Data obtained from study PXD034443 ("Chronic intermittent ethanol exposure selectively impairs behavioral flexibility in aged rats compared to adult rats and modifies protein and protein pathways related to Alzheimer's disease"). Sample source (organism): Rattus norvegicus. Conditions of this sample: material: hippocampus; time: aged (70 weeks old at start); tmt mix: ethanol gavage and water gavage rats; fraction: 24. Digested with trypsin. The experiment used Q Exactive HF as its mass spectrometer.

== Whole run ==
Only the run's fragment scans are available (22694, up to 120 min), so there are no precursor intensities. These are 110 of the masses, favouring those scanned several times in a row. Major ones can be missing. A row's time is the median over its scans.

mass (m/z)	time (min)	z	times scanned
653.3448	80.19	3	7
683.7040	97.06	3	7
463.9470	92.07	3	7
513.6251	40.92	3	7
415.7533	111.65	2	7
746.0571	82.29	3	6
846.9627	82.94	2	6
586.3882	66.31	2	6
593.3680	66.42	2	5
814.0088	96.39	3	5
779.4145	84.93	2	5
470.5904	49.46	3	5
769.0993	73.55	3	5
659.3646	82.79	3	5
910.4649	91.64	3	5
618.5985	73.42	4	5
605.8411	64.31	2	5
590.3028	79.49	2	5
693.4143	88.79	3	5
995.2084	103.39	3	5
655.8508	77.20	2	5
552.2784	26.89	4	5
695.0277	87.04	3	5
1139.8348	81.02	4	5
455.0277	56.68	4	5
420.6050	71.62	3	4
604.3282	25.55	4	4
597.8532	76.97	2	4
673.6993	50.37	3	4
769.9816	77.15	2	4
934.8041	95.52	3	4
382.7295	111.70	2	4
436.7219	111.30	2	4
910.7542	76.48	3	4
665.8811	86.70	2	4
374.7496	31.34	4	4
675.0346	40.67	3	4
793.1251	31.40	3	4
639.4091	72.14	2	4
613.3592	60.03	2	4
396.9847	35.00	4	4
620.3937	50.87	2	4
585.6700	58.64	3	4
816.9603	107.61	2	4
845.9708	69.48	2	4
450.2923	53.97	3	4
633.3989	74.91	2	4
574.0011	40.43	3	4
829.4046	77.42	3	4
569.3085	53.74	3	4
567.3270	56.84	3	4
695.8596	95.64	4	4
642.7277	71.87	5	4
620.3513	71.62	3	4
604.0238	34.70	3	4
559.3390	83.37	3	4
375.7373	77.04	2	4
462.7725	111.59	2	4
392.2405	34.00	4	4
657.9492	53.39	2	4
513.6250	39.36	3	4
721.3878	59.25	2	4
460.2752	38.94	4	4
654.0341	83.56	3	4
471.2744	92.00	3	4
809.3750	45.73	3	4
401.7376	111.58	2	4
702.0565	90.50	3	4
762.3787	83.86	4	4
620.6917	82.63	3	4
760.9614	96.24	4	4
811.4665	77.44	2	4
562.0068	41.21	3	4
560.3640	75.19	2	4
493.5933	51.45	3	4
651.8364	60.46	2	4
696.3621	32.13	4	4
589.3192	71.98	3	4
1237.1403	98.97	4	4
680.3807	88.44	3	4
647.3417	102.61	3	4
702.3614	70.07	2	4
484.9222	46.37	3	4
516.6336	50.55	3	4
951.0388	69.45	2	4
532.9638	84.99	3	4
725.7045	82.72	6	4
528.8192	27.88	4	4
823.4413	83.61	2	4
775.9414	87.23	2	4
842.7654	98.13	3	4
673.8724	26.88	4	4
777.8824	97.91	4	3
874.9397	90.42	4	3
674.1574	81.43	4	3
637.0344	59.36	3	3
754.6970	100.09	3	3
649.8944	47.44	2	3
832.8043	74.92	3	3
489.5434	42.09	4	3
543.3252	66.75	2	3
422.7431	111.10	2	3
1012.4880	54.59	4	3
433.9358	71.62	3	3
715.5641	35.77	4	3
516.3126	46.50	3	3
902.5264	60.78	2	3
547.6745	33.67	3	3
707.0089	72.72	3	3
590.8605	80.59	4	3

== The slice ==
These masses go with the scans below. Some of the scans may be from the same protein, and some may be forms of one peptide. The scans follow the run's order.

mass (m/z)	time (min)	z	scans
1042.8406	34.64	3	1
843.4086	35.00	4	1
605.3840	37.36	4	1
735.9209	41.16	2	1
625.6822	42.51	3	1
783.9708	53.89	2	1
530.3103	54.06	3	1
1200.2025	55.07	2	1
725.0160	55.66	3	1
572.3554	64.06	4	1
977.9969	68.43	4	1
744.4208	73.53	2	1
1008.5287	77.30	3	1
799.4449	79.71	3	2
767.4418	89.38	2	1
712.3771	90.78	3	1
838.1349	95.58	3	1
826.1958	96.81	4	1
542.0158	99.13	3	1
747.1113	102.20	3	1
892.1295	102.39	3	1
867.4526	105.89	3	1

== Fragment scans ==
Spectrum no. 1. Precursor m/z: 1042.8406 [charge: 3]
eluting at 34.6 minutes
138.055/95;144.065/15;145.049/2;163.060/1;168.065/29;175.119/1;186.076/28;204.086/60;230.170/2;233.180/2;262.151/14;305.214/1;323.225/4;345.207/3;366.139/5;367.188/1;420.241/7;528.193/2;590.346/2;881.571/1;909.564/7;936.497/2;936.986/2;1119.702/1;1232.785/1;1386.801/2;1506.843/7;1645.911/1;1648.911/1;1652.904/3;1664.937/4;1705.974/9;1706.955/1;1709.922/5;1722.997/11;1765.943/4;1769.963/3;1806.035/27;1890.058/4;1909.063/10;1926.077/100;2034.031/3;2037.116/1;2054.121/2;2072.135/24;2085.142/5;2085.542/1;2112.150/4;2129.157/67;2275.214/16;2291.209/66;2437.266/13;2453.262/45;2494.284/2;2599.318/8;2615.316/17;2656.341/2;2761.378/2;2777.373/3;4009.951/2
Matches:
* [TMTpro]-DGK[TMTpro]PLLN[Glycan:HexNAc3Hex4Fuc1]DSR | 0.90
Protein: Hepatic and glial cell adhesion molecule (Hepacam, A0A8I6B3X3)
Peaks accounted for:
138.055 → HexNAc fragment oxonium
144.065 → HexNAc fragment oxonium
168.065 → HexNAc-2H2O oxonium
175.119 → y1
186.076 → HexNAc-H2O oxonium
204.086 → HexNAc oxonium
262.151 → y2
305.214 → tag ion
366.139 → HexHexNAc oxonium
420.241 → b1
528.193 → Hex2HexNAc oxonium
881.571 → a3
909.564 → b3
1119.702 → b5
1232.785 → b6
1722.997 → Y0
1926.077 → Y1
2072.135 → Y1+Fuc
2129.157 → Y2
2275.214 → Y2+Fuc
2291.209 → Y3
2453.262 → Y4
2615.316 → Y5

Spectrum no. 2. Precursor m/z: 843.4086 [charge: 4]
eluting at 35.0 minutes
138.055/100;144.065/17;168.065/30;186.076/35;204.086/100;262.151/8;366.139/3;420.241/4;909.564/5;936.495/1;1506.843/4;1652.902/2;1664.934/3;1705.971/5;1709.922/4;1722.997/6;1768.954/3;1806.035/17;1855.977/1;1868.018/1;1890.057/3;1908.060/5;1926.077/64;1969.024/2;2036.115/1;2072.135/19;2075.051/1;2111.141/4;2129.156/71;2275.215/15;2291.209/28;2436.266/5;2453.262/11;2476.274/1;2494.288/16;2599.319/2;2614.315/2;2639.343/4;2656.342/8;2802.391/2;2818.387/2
Matches:
* [TMTpro]-DGK[TMTpro]PLLN[Glycan:HexNAc5Hex3Fuc1]DSR | 0.90
Protein: Hepatic and glial cell adhesion molecule (Hepacam, A0A8I6B3X3)
Peaks accounted for:
138.055 → HexNAc fragment oxonium
144.065 → HexNAc fragment oxonium
168.065 → HexNAc-2H2O oxonium
186.076 → HexNAc-H2O oxonium
204.086 → HexNAc oxonium
262.151 → y2
366.139 → HexHexNAc oxonium
420.241 → b1
909.564 → b3
1722.997 → Y0
1926.077 → Y1
2072.135 → Y1+Fuc
2129.156 → Y2
2275.215 → Y2+Fuc
2291.209 → Y3
2453.262 → Y4

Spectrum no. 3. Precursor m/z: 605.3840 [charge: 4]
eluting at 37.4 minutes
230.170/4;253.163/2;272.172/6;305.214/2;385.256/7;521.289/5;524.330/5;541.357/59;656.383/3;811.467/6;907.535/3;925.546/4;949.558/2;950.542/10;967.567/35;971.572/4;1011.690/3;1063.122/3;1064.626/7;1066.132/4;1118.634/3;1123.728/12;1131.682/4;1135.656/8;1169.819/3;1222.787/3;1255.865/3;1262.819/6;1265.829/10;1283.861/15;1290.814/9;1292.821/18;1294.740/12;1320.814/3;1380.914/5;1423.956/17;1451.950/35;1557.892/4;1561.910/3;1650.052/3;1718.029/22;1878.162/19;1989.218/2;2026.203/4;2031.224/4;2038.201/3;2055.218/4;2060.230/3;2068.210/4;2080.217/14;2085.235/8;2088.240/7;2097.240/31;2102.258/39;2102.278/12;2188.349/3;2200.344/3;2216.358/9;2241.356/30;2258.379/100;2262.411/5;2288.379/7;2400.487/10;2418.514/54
Matches:
* [TMTpro]-K[TMTpro]K[TMTpro]NPAPTIDIRPR | 0.99
Protein: Gamma-aminobutyric acid receptor subunit gamma-2 (Gabrg2, P18508)
Peaks accounted for:
272.172 → y2
305.214 → tag ion
524.330 → y4-NH3
541.357 → y4
656.383 → y5
949.558 → y8-H2O
950.542 → y8-NH3
967.567 → y8
1118.634 → y10-NH3
1135.656 → y10
1169.819 → b2
1255.865 → a3
1283.861 → b3
1380.914 → b4
1423.956 → a5
1451.950 → b5
1650.052 → b7
1878.162 → b9
2418.514 → p

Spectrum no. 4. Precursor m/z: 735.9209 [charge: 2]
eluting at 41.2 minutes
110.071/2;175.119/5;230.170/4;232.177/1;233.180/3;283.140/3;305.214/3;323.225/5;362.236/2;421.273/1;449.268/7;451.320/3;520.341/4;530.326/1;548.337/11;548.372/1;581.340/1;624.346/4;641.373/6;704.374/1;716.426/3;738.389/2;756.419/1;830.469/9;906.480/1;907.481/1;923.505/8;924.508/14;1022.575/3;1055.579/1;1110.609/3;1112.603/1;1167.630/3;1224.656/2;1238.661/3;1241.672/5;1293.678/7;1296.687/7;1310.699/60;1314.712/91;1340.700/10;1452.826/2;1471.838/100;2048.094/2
Matches:
* [TMTpro]-GSVPANPGAGLAR | 0.99
Protein: Family with sequence similarity 185, member A (Fam185a, A0A8I6A565)
Peaks accounted for:
175.119 → y1
305.214 → tag ion
362.236 → b1
421.273 → a2
449.268 → b2
520.341 → a3
530.326 → b3-H2O
548.337 → b3
624.346 → y7-NH3
641.373 → y7
716.426 → b5
738.389 → y8-NH3
830.469 → b6
906.480 → y10-NH3
923.505 → y10
1022.575 → y11
1055.579 → b9
1112.603 → b10

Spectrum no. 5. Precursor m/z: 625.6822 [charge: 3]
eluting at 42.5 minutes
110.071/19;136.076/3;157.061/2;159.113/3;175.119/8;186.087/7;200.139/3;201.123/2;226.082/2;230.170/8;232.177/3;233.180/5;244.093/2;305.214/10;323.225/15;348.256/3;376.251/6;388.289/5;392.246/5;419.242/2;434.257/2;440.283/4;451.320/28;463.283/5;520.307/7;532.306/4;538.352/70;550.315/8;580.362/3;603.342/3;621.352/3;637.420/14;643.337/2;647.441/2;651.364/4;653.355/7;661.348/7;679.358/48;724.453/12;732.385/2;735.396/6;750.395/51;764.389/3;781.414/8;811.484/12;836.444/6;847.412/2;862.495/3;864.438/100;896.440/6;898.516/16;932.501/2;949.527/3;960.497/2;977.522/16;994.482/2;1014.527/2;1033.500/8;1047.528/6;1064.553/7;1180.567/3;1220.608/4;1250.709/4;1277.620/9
Matches:
* [TMTpro]-ASSEANISSSVSK[TMTpro] | 0.99
Protein: CDKN2A-interacting protein (Cdkn2aip, Q5U2X0)
Peaks accounted for:
186.087 → int. AN
201.123 → int. IS
305.214 → tag ion
348.256 → a1
376.251 → b1
451.320 → y1
463.283 → b2
532.306 → b3-H2O
538.352 → y2
550.315 → b3
637.420 → y3
651.364 → a4
661.348 → b4-H2O
679.358 → b4
724.453 → y4
732.385 → b5-H2O
750.395 → b5
811.484 → y5
836.444 → a6
847.412 → b6-NH3
864.438 → b6
898.516 → y6
960.497 → b7-NH3
977.522 → b7
1047.528 → b8-NH3
1064.553 → b8
1220.608 → b10-H2O
Likely interfering peptide: [TMTpro]-SQTNLTNC[Carbamidomethyl]PFHDQPHLMR [z=4] - y1 175.119, y3 419.242, b2 520.307, b3 621.352, y5 653.355, b4 735.396, y6 781.414, y7 896.440, b6 949.527, y8 1033.500, y9 1180.567, y10 1277.620

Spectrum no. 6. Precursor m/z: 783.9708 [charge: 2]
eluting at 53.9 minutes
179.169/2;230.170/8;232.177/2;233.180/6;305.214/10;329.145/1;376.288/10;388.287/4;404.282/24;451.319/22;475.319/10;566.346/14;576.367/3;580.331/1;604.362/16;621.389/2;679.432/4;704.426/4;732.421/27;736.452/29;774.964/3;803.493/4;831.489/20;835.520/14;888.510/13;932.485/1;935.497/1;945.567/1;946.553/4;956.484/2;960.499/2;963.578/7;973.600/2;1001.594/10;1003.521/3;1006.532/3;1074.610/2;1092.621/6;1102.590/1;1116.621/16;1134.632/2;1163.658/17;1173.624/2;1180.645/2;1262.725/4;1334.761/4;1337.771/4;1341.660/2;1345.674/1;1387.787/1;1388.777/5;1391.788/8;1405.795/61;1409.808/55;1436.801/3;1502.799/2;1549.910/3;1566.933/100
Matches:
* [TMTpro]-VAEQVGIDK[TMTpro] | 0.99
Protein: a variant or close relative of Clathrin coat assembly protein AP180 (Snap91, Q05140)
Peaks accounted for:
305.214 → tag ion
329.145 → int. AEQ
376.288 → a1
404.282 → b1
451.319 → y1
475.319 → b2
566.346 → y2
576.367 → a3
604.362 → b3
679.432 → y3
704.426 → a4
732.421 → b4
736.452 → y4
774.964 → p-H2O^2
803.493 → a5
831.489 → b5
835.520 → y5
888.510 → b6
945.567 → y6-H2O
946.553 → y6-NH3
963.578 → y6
973.600 → a7
1001.594 → b7
1074.610 → y7-H2O
1092.621 → y7
1116.621 → b8
1163.658 → y8
1566.933 → p

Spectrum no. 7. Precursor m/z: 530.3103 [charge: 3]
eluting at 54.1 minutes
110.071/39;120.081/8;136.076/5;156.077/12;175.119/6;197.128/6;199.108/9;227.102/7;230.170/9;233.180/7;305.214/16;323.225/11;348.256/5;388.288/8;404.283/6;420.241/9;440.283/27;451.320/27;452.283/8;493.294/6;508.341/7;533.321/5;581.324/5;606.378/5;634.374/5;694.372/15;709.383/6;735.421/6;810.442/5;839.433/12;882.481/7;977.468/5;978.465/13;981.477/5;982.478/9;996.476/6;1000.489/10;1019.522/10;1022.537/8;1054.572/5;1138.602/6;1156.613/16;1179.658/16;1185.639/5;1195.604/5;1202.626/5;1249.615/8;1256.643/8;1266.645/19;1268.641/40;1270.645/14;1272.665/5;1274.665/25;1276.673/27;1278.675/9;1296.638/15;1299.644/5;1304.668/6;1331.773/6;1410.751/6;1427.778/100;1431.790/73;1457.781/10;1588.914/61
Matches:
* [TMTpro]-DLTTSSVEK[TMTpro] as its M+1 isotope | 0.20
* [TMTpro]-VAEQVGIDK[TMTpro] plus a sodium ion in place of a proton (+21.982 Da), site not determined | 0.05
Different peptides fit this precursor.
Protein: Microtubule-associated protein 1B (Map1b, P15205), if the peptide is right
Peaks accounted for under the best match:
305.214 → tag ion
420.241 → b1
451.320 → y1
533.321 → b2
606.378 → a3
634.374 → b3
735.421 → b4

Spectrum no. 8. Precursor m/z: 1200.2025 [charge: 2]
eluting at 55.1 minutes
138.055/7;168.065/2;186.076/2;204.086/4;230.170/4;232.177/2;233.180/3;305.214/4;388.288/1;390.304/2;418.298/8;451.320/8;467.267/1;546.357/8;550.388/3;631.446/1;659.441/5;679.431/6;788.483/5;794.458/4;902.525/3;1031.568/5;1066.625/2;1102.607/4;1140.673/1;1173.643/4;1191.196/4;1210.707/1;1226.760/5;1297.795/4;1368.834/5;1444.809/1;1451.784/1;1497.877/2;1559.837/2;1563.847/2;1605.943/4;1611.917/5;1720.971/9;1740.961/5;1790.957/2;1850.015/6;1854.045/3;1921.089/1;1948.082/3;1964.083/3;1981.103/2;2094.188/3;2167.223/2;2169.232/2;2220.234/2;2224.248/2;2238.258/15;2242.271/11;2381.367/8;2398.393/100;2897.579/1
Matches:
* [TMTpro]-LQIENEAAK[TMTpro]DEVK[TMTpro] | 0.99
Protein: Kinesin heavy chain isoform 5C (Kif5c, P56536)
Peaks accounted for:
305.214 → tag ion
390.304 → a1
418.298 → b1
451.320 → y1
546.357 → b2
550.388 → y2
631.446 → a3
659.441 → b3
679.431 → y3
788.483 → b4
794.458 → y4
902.525 → b5
1031.568 → b6
1102.607 → b7
1173.643 → b8
1191.196 → p-H2O^2
1226.760 → y5
1297.795 → y6
1368.834 → y7
1497.877 → y8
1605.943 → b9
1611.917 → y9
1720.971 → b10
1740.961 → y10
1850.015 → b11
1854.045 → y11
1964.083 → y12-H2O

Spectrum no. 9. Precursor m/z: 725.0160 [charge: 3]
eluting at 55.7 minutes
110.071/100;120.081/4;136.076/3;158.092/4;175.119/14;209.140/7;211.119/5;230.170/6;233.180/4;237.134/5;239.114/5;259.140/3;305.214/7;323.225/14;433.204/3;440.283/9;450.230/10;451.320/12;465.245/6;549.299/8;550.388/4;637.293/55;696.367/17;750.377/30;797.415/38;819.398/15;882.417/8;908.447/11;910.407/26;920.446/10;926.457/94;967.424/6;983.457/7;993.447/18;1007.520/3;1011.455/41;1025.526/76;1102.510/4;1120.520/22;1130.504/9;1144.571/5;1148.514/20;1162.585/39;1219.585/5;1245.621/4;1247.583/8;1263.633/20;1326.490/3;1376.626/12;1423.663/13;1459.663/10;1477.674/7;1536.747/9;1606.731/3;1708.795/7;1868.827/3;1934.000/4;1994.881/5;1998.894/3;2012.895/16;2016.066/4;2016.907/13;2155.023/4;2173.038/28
Matches:
* [TMTpro]-C[Carbamidomethyl]GDLC[Carbamidomethyl]THVETFVSSTR | 0.99
Protein: ATP-dependent clpX-like chaperone, mitochondrial (Clpx, Q5U2U0)
Peaks accounted for:
110.071 → immonium H
120.081 → immonium F
158.092 → y1-NH3
175.119 → y1
209.140 → int. HV-CO
211.119 → int. TH-CO
237.134 → int. HV
239.114 → int. TH
259.140 → y2-NH3
305.214 → tag ion
433.204 → y4-NH3
450.230 → y4
465.245 → b1
549.299 → y5
637.293 → b3
696.367 → y6
750.377 → b4
797.415 → y7
882.417 → a5
908.447 → y8-H2O
910.407 → b5
926.457 → y8
983.457 → a6
993.447 → b6-H2O
1007.520 → y9-H2O
1011.455 → b6
1025.526 → y9
1120.520 → a7
1130.504 → b7-H2O
1144.571 → y10-H2O
1148.514 → b7
1162.585 → y10
1219.585 → a8
1245.621 → y11-H2O
1247.583 → b8
1263.633 → y11
1376.626 → b9
1423.663 → y12
1459.663 → b10-H2O
1477.674 → b10
1536.747 → y13
1606.731 → b11-H2O
1708.795 → y15
2173.038 → p

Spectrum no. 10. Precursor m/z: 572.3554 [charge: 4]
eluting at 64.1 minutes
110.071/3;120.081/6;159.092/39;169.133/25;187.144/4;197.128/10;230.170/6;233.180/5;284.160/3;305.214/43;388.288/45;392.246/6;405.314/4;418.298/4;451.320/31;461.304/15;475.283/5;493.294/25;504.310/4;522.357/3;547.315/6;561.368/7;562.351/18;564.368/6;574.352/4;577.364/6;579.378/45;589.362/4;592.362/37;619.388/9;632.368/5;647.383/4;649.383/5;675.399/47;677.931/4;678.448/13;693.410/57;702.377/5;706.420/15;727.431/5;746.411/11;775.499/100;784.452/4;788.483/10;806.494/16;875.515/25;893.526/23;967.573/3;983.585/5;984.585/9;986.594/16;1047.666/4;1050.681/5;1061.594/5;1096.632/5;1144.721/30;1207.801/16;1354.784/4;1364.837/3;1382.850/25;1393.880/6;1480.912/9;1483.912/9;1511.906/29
Matches:
* [TMTpro]-STVTLSWK[TMTpro]PVQK[TMTpro] | 0.99
Protein: Apoptosis inhibitor 5 (Api5, B1WC49)
Peaks accounted for:
159.092 → immonium W
169.133 → int. PV-CO
197.128 → int. PV
305.214 → tag ion
392.246 → b1
451.320 → y1
475.283 → b2-H2O
493.294 → b2
561.368 → y2-H2O
562.351 → y2-NH3
564.368 → a3
574.352 → b3-H2O
579.378 → y2
592.362 → b3
619.388 → int. WK[TMTpro]
675.399 → b4-H2O
678.448 → y3
693.410 → b4
706.420 → int. SWK[TMTpro]
775.499 → y4
788.483 → b5-H2O
806.494 → b5
875.515 → b6-H2O
893.526 → b6
1061.594 → b7-H2O
1207.801 → y5
1393.880 → y6
1480.912 → y7
1483.912 → a8
1511.906 → b8

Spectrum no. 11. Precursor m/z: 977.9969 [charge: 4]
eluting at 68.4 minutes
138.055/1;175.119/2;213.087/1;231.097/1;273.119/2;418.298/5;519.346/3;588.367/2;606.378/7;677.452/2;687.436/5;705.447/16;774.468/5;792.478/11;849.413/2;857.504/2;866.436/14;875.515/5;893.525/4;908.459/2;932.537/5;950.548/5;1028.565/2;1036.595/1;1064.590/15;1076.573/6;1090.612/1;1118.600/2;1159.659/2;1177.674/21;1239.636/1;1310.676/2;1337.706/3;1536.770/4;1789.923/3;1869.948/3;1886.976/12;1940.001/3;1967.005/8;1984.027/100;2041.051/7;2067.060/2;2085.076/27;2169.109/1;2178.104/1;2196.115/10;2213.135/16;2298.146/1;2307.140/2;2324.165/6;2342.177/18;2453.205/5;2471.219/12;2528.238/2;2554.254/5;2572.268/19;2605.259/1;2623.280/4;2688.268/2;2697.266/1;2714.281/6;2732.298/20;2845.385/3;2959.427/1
Matches:
* [TMTpro]-ITSVSTGNLC[Carbamidomethyl]TEEQTPPPRPEAYPIPTQTYTR | 0.99
Protein: Afadin (Afdn, O35889)
Peaks accounted for:
175.119 → y1
213.087 → int. TE-H2O
231.097 → int. TE
273.119 → int. TGN
418.298 → b1
519.346 → b2
588.367 → b3-H2O
606.378 → b3
677.452 → a4
687.436 → b4-H2O
705.447 → b4
774.468 → b5-H2O
792.478 → b5
849.413 → y7-NH3
866.436 → y7
875.515 → b6-H2O
893.525 → b6
932.537 → b7-H2O
950.548 → b7
1036.595 → a8
1064.590 → b8
1076.573 → y9
1159.659 → b9-H2O
1177.674 → b9
1239.636 → y10
1310.676 → y11
1337.706 → b10
1536.770 → y13
1789.923 → y15
1869.948 → y16-NH3
1886.976 → y16
1967.005 → y17-NH3
1984.027 → y17
2067.060 → y18-H2O
2085.076 → y18
2196.115 → y19-NH3
2213.135 → y19
2324.165 → y20-H2O
2342.177 → y20
2471.219 → y21
2554.254 → y22-H2O
2572.268 → y22
2714.281 → y23-H2O
2732.298 → y23
2845.385 → y24
2959.427 → y25

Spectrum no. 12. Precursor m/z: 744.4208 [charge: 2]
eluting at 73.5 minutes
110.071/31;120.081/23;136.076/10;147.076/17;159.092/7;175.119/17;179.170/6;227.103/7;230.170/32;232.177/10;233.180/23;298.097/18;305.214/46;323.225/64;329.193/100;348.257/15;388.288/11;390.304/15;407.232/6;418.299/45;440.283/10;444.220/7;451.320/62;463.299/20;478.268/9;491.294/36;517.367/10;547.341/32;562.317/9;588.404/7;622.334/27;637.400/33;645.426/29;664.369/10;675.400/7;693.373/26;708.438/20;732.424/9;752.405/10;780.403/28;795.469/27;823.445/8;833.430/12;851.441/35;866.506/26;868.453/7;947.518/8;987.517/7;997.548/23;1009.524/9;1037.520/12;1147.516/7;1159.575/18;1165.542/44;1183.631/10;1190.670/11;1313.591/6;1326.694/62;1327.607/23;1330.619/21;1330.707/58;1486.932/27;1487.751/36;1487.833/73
Matches:
* [TMTpro]-WMASAWK[TMTpro] | 0.99
Protein: Thrombospondin type-1 domain-containing protein 7A (Thsd7a, F1MA97)
Peaks accounted for:
159.092 → immonium W
305.214 → tag ion
451.320 → y1
463.299 → a1
491.294 → b1
622.334 → b2
637.400 → y2
693.373 → b3
708.438 → y3
752.405 → a4
780.403 → b4
795.469 → y4
823.445 → a5
833.430 → b5-H2O
851.441 → b5
866.506 → y5
997.548 → y6
1009.524 → a6
1037.520 → b6
1487.833 → p

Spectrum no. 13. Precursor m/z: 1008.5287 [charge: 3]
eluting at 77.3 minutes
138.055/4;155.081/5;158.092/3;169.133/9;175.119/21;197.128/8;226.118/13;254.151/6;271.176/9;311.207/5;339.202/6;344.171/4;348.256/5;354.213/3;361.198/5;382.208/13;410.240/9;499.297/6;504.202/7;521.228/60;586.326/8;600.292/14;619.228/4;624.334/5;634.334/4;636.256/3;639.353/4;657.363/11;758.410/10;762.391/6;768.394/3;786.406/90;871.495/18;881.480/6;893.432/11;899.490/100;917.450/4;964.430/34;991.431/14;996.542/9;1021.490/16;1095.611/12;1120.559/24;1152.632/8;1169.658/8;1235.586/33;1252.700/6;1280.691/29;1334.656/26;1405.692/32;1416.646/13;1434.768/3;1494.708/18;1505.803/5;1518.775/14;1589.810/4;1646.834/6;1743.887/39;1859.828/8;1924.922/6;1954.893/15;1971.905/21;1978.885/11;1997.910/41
Matches:
* [TMTpro]-GHSAEIPVGQPGALAVDVQMQNMTLR | 0.99
Protein: Voltage-dependent N-type calcium channel subunit alpha-1B (Cacna1b, Q02294)
Peaks accounted for:
155.081 → int. PG
158.092 → y1-NH3
169.133 → int. PV-CO
175.119 → y1
197.128 → int. PV
226.118 → int. QP
254.151 → int. PVG
271.176 → y2-NH3
339.202 → int. PGAL
382.208 → int. PVGQ
410.240 → int. PGALA
499.297 → b2
586.326 → b3
634.334 → y5
639.353 → b4-H2O
657.363 → b4
758.410 → a5
762.391 → y6
768.394 → b5-H2O
786.406 → b5
871.495 → a6
881.480 → b6-H2O
893.432 → y7
899.490 → b6
996.542 → b7
1021.490 → y8
1095.611 → b8
1120.559 → y9
1152.632 → b9
1235.586 → y10
1252.700 → a10
1280.691 → b10
1334.656 → y11
1405.692 → y12
1434.768 → b12
1505.803 → b13
1518.775 → y13
1589.810 → y14
1646.834 → y15
1743.887 → y16

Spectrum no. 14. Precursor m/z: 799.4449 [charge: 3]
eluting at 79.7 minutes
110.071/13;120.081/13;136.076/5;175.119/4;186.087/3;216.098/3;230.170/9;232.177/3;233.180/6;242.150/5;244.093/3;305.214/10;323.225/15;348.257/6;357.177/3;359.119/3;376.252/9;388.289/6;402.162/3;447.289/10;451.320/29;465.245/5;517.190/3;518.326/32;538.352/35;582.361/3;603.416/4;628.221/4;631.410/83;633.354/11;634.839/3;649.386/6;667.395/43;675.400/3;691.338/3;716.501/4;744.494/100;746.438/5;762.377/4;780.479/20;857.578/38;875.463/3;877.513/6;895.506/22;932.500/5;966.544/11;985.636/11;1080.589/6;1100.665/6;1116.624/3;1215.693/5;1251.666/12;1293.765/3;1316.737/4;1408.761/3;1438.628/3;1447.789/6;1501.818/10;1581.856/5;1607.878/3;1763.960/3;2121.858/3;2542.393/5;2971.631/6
Matches: no confident match

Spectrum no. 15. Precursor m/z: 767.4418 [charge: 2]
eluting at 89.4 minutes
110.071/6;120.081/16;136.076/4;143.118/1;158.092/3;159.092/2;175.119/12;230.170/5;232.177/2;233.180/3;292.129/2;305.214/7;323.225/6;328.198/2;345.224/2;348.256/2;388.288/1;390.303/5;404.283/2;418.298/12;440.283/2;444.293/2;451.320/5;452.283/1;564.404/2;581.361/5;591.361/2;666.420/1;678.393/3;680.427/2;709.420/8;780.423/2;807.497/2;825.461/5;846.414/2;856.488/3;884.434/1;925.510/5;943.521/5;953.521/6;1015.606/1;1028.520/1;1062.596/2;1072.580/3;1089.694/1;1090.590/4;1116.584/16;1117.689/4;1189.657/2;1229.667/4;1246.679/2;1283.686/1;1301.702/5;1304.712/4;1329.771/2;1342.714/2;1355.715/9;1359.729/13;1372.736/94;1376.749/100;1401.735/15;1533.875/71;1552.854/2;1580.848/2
Matches:
* [TMTpro]-LYQFSFVGLR | 0.99
Protein: Gamma-aminobutyric acid receptor subunit gamma-2 (Gabrg2, P18508)
Peaks accounted for:
120.081 → immonium F
136.076 → immonium Y
158.092 → y1-NH3
175.119 → y1
305.214 → tag ion
328.198 → y3-NH3
345.224 → y3
390.303 → a1
418.298 → b1
444.293 → y4
581.361 → b2
591.361 → y5
678.393 → y6
709.420 → b3
825.461 → y7
856.488 → b4
925.510 → b5-H2O
943.521 → b5
953.521 → y8
1062.596 → a6
1072.580 → b6-H2O
1090.590 → b6
1116.584 → y9
1189.657 → b7
1246.679 → b8
1533.875 → p

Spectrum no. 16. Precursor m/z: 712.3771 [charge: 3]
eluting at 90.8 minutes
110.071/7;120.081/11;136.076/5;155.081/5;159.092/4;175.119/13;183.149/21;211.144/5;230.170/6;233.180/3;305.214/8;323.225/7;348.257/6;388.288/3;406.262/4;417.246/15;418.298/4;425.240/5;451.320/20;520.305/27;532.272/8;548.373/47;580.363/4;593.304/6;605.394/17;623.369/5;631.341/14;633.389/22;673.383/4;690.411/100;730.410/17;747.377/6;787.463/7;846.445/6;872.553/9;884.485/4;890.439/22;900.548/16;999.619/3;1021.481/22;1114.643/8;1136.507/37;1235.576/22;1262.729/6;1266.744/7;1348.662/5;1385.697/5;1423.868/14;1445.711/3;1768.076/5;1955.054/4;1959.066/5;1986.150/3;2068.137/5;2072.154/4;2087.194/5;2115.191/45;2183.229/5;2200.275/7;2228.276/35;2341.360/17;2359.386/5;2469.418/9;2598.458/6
Matches:
* [TMTpro]-TNLGPIVDMC[Carbamidomethyl]VVDLER | 0.99
Protein: DNA damage-binding protein 1 (Ddb1, Q9ESW0)
Peaks accounted for:
155.081 → int. GP
175.119 → y1
183.149 → int. PI-CO
211.144 → int. PI
305.214 → tag ion
406.262 → b1
417.246 → y3
425.240 → int. PIVD
520.305 → b2
532.272 → y4
605.394 → a3
631.341 → y5
633.389 → b3
673.383 → b4-NH3
690.411 → b4
730.410 → y6
787.463 → b5
872.553 → a6
890.439 → y7
900.548 → b6
999.619 → b7
1021.481 → y8
1114.643 → b8
1136.507 → y9
1235.576 → y10
1348.662 → y11
1445.711 → y12

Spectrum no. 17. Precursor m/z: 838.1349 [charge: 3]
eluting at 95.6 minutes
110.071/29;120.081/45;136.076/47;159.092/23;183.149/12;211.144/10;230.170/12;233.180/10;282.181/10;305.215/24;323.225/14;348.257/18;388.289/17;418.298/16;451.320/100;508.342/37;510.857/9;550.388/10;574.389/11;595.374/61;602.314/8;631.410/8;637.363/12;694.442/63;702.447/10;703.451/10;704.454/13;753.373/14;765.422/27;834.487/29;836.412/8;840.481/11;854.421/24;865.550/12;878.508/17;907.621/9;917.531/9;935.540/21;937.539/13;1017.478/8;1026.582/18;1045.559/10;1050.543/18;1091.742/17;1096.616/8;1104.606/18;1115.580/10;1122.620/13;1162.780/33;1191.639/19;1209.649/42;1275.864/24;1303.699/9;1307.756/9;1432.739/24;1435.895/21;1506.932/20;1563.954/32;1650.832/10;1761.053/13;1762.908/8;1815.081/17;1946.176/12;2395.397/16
Matches:
* [TMTpro]-IGVGAMTWSPLAC[Carbamidomethyl]GIVSGK[TMTpro] | 0.90
Protein: Voltage-gated potassium channel subunit beta-2 (Kcnab2, P62483)
Peaks accounted for:
159.092 → immonium W
282.181 → int. PLA
305.215 → tag ion
418.298 → b1
451.320 → y1
508.342 → y2
574.389 → b3
595.374 → y3
631.410 → b4
694.442 → y4
702.447 → b5

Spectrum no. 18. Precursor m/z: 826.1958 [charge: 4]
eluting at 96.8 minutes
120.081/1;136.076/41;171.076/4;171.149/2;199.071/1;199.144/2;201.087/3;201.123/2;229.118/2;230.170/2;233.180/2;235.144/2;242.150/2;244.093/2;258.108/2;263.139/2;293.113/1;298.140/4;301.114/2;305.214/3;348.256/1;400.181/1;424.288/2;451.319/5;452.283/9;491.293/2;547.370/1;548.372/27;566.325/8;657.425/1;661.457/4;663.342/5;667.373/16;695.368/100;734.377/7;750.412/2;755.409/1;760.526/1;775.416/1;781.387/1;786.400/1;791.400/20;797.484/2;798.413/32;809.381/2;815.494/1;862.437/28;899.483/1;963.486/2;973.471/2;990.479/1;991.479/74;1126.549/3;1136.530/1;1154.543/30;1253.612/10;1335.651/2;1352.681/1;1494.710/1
Matches:
* NEGVSSVLLGASNAEQLM[Oxidation]ENIGAIQVLPK[TMTpro] | 0.90
Protein: Voltage-gated potassium channel subunit beta-2 (Kcnab2, P62483)
Peaks accounted for:
244.093 → b2
301.114 → b3
305.214 → tag ion
400.181 → b4
451.319 → y1
548.372 → y2
661.457 → y3
760.526 → y4
786.400 → b8
899.483 → b9

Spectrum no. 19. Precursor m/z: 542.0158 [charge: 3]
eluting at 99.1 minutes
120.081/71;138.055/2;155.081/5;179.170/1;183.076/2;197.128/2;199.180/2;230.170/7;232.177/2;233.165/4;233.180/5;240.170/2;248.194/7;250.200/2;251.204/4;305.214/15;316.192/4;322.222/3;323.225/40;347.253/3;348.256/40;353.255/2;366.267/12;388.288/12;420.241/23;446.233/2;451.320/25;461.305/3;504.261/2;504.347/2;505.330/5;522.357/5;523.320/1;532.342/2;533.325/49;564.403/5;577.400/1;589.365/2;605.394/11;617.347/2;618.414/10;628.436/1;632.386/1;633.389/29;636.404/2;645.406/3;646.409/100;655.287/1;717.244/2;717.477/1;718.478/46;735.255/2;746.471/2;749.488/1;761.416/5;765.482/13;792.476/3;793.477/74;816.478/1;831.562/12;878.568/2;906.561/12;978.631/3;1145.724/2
Matches:
* [TMTpro]-DLLFILT[Dehydrated]AK[TMTpro] | 0.90
Protein: DNA damage-binding protein 1 (Ddb1, Q9ESW0)
Peaks accounted for:
120.081 → immonium F
155.081 → int. T[Dehydrated]A
197.128 → int. LT[Dehydrated]
305.214 → tag ion
420.241 → b1
451.320 → y1
504.347 → y2-H2O
505.330 → a2
522.357 → y2
533.325 → b2
605.394 → y3
618.414 → a3
646.409 → b3
718.478 → y4
765.482 → a4
793.477 → b4
831.562 → y5
878.568 → a5
906.561 → b5
978.631 → y6

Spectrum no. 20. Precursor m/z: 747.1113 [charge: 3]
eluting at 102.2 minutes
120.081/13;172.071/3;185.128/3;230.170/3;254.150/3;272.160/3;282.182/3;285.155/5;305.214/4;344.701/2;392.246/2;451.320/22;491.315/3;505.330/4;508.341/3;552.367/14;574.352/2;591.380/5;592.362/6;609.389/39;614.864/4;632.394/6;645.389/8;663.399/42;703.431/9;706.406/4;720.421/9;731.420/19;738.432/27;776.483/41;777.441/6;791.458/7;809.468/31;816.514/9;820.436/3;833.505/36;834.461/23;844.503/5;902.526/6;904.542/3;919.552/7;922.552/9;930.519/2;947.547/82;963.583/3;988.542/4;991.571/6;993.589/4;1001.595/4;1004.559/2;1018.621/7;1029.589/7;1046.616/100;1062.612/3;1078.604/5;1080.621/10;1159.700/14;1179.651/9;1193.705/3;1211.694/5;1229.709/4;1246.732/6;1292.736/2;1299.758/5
Matches:
* [TMTpro]-SLSALGNVISALAEGTK[TMTpro] | 0.99
Protein: Kinesin heavy chain isoform 5C (Kif5c, P56536) (or a close relative)
Peaks accounted for:
172.071 → int. GN
185.128 → int. AL
254.150 → int. LSA-H2O
272.160 → int. LSA
285.155 → int. LGN
305.214 → tag ion
392.246 → b1
451.320 → y1
505.330 → b2
552.367 → y2
574.352 → b3-H2O
591.380 → y3-H2O
592.362 → b3
609.389 → y3
645.389 → b4-H2O
663.399 → b4
720.421 → y4-H2O
738.432 → y4
776.483 → b5
791.458 → y5-H2O
809.468 → y5
833.505 → b6
904.542 → y6-H2O
919.552 → a7
922.552 → y6
930.519 → b7-NH3
947.547 → b7
993.589 → y7
1018.621 → a8
1029.589 → b8-NH3
1046.616 → b8
1062.612 → y8-H2O
1080.621 → y8
1159.700 → b9
1193.705 → y9
1229.709 → b10-NH3
1246.732 → b10
1299.758 → b11-H2O

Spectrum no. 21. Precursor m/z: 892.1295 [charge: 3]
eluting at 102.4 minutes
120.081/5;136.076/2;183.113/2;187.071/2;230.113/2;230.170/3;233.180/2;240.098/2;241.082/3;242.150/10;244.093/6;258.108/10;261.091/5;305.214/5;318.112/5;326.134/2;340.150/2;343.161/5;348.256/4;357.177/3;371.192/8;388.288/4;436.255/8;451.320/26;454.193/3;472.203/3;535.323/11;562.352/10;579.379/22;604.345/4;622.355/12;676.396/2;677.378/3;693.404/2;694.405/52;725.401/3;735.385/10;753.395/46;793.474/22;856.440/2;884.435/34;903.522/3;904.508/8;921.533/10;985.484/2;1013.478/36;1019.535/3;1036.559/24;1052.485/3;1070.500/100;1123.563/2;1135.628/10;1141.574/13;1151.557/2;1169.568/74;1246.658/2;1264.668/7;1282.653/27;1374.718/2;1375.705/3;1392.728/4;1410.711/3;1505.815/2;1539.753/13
Matches:
* [TMTpro]-MVSMMEGVIQEVDQVDQK[TMTpro] | 0.99
Protein: Afadin (Afdn, O35889)
Peaks accounted for:
187.071 → int. EG
230.113 → int. QE-CO
240.098 → int. QE-H2O
242.150 → int. IQ
244.093 → int. DQ
258.108 → int. QE
261.091 → int. ME
305.214 → tag ion
318.112 → int. MEG
343.161 → int. VDQ
357.177 → int. QEV
371.192 → int. IQE
436.255 → b1
451.320 → y1
472.203 → int. QEVD
535.323 → b2
562.352 → y2-NH3
579.379 → y2
604.345 → b3-H2O
622.355 → b3
676.396 → y3-H2O
677.378 → y3-NH3
694.405 → y3
725.401 → a4
735.385 → b4-H2O
753.395 → b4
793.474 → y4
856.440 → a5
884.435 → b5
903.522 → y5-H2O
904.508 → y5-NH3
921.533 → y5
985.484 → a6
1013.478 → b6
1019.535 → y6-NH3
1036.559 → y6
1052.485 → b7-H2O
1070.500 → b7
1135.628 → y7
1141.574 → a8
1151.557 → b8-H2O
1169.568 → b8
1246.658 → y8-H2O
1264.668 → y8
1282.653 → b9
1374.718 → y9-H2O
1375.705 → y9-NH3
1392.728 → y9
1410.711 → b10
1505.815 → y10
1539.753 → b11

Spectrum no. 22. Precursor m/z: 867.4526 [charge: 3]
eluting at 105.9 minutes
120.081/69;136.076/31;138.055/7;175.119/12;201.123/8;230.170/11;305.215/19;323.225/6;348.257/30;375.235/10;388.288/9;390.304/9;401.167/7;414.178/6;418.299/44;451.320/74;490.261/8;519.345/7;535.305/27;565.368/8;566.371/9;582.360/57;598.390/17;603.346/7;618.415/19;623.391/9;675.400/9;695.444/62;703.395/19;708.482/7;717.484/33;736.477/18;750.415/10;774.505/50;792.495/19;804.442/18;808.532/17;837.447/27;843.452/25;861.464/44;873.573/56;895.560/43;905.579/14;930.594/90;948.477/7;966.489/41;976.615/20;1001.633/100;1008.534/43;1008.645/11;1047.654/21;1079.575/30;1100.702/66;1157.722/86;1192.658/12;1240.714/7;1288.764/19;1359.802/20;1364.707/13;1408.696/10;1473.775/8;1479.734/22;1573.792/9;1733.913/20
Matches:
* [TMTpro]-TEPATGFIDGDLIESFLDISR | 0.99
Protein: DNA damage-binding protein 1 (Ddb1, Q9ESW0)
Peaks accounted for:
120.081 → immonium F
175.119 → y1
305.215 → tag ion
375.235 → y3
401.167 → int. IDGD
490.261 → y4
535.305 → b2
603.346 → y5
675.400 → a4
703.395 → b4
750.415 → y6
804.442 → b5
837.447 → y7
843.452 → b6-H2O
861.464 → b6
948.477 → y8-H2O
966.489 → y8
1008.534 → b7
1079.575 → y9
1192.658 → y10
1364.707 → y12
1408.696 → b11
1479.734 → y13

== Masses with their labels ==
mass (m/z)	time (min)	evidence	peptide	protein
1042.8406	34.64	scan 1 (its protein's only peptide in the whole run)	[TMTpro]-DGK[TMTpro]PLLN[Glycan:HexNAc3Hex4Fuc1]DSR	Hepacam (rests on one peptide)
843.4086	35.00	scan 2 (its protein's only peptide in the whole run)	[TMTpro]-DGK[TMTpro]PLLN[Glycan:HexNAc5Hex3Fuc1]DSR	Hepacam (rests on one peptide)
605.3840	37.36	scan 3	[TMTpro]-K[TMTpro]K[TMTpro]NPAPTIDIRPR	Gabrg2
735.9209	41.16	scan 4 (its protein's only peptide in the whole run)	[TMTpro]-GSVPANPGAGLAR	Fam185a (rests on one peptide)
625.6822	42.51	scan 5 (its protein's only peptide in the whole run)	[TMTpro]-ASSEANISSSVSK[TMTpro]	Cdkn2aip (rests on one peptide)
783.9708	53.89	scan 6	[TMTpro]-VAEQVGIDK[TMTpro]	a variant or close relative of Snap91
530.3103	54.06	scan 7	[TMTpro]-DLTTSSVEK[TMTpro] as its M+1 isotope (only a guess)	Map1b, if the peptide is right
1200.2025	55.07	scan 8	[TMTpro]-LQIENEAAK[TMTpro]DEVK[TMTpro]	Kif5c
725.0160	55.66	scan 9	[TMTpro]-C[Carbamidomethyl]GDLC[Carbamidomethyl]THVETFVSSTR	Clpx
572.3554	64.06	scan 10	[TMTpro]-STVTLSWK[TMTpro]PVQK[TMTpro]	Api5
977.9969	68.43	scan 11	[TMTpro]-ITSVSTGNLC[Carbamidomethyl]TEEQTPPPRPEAYPIPTQTYTR	Afdn
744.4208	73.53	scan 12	[TMTpro]-WMASAWK[TMTpro]	Thsd7a
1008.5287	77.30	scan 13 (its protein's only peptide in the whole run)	[TMTpro]-GHSAEIPVGQPGALAVDVQMQNMTLR	Cacna1b (rests on one peptide)
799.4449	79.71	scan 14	unknown	-
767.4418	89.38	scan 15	[TMTpro]-LYQFSFVGLR	Gabrg2
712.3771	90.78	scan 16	[TMTpro]-TNLGPIVDMC[Carbamidomethyl]VVDLER	Ddb1
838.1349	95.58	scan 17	[TMTpro]-IGVGAMTWSPLAC[Carbamidomethyl]GIVSGK[TMTpro]	Kcnab2
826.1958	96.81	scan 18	NEGVSSVLLGASNAEQLM[Oxidation]ENIGAIQVLPK[TMTpro]	Kcnab2
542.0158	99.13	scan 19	[TMTpro]-DLLFILT[Dehydrated]AK[TMTpro]	Ddb1
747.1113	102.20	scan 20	[TMTpro]-SLSALGNVISALAEGTK[TMTpro]	Kif5c (or a close relative)
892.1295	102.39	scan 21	[TMTpro]-MVSMMEGVIQEVDQVDQK[TMTpro]	Afdn
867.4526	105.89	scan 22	[TMTpro]-TEPATGFIDGDLIESFLDISR	Ddb1

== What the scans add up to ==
- Scans 3 and 15: 2 peptides of Gamma-aminobutyric acid receptor subunit gamma-2 (Gabrg2, P18508). These scans cover residues 236-245 and 372-384 of its 466 residues.
- Scans 8 and 20: 2 peptides of Kinesin heavy chain isoform 5C (Kif5c, P56536). These scans cover residues 258-274 and 472-484 of its 955 residues. 1 of the peptides could also come from a close relative.
- Scans 11 and 21: 2 peptides of Afadin (Afdn, O35889). These scans cover residues 670-687 and 1204-1235 of its 1829 residues.
- Scans 16, 19 and 22: 3 peptides of DNA damage-binding protein 1 (Ddb1, Q9ESW0). These scans cover residues 75-83, 354-369 and 1082-1102 of its 1140 residues.
- Scans 17 and 18: 2 peptides of Voltage-gated potassium channel subunit beta-2 (Kcnab2, P62483). These scans cover residues 236-254 and 314-342 of its 367 residues.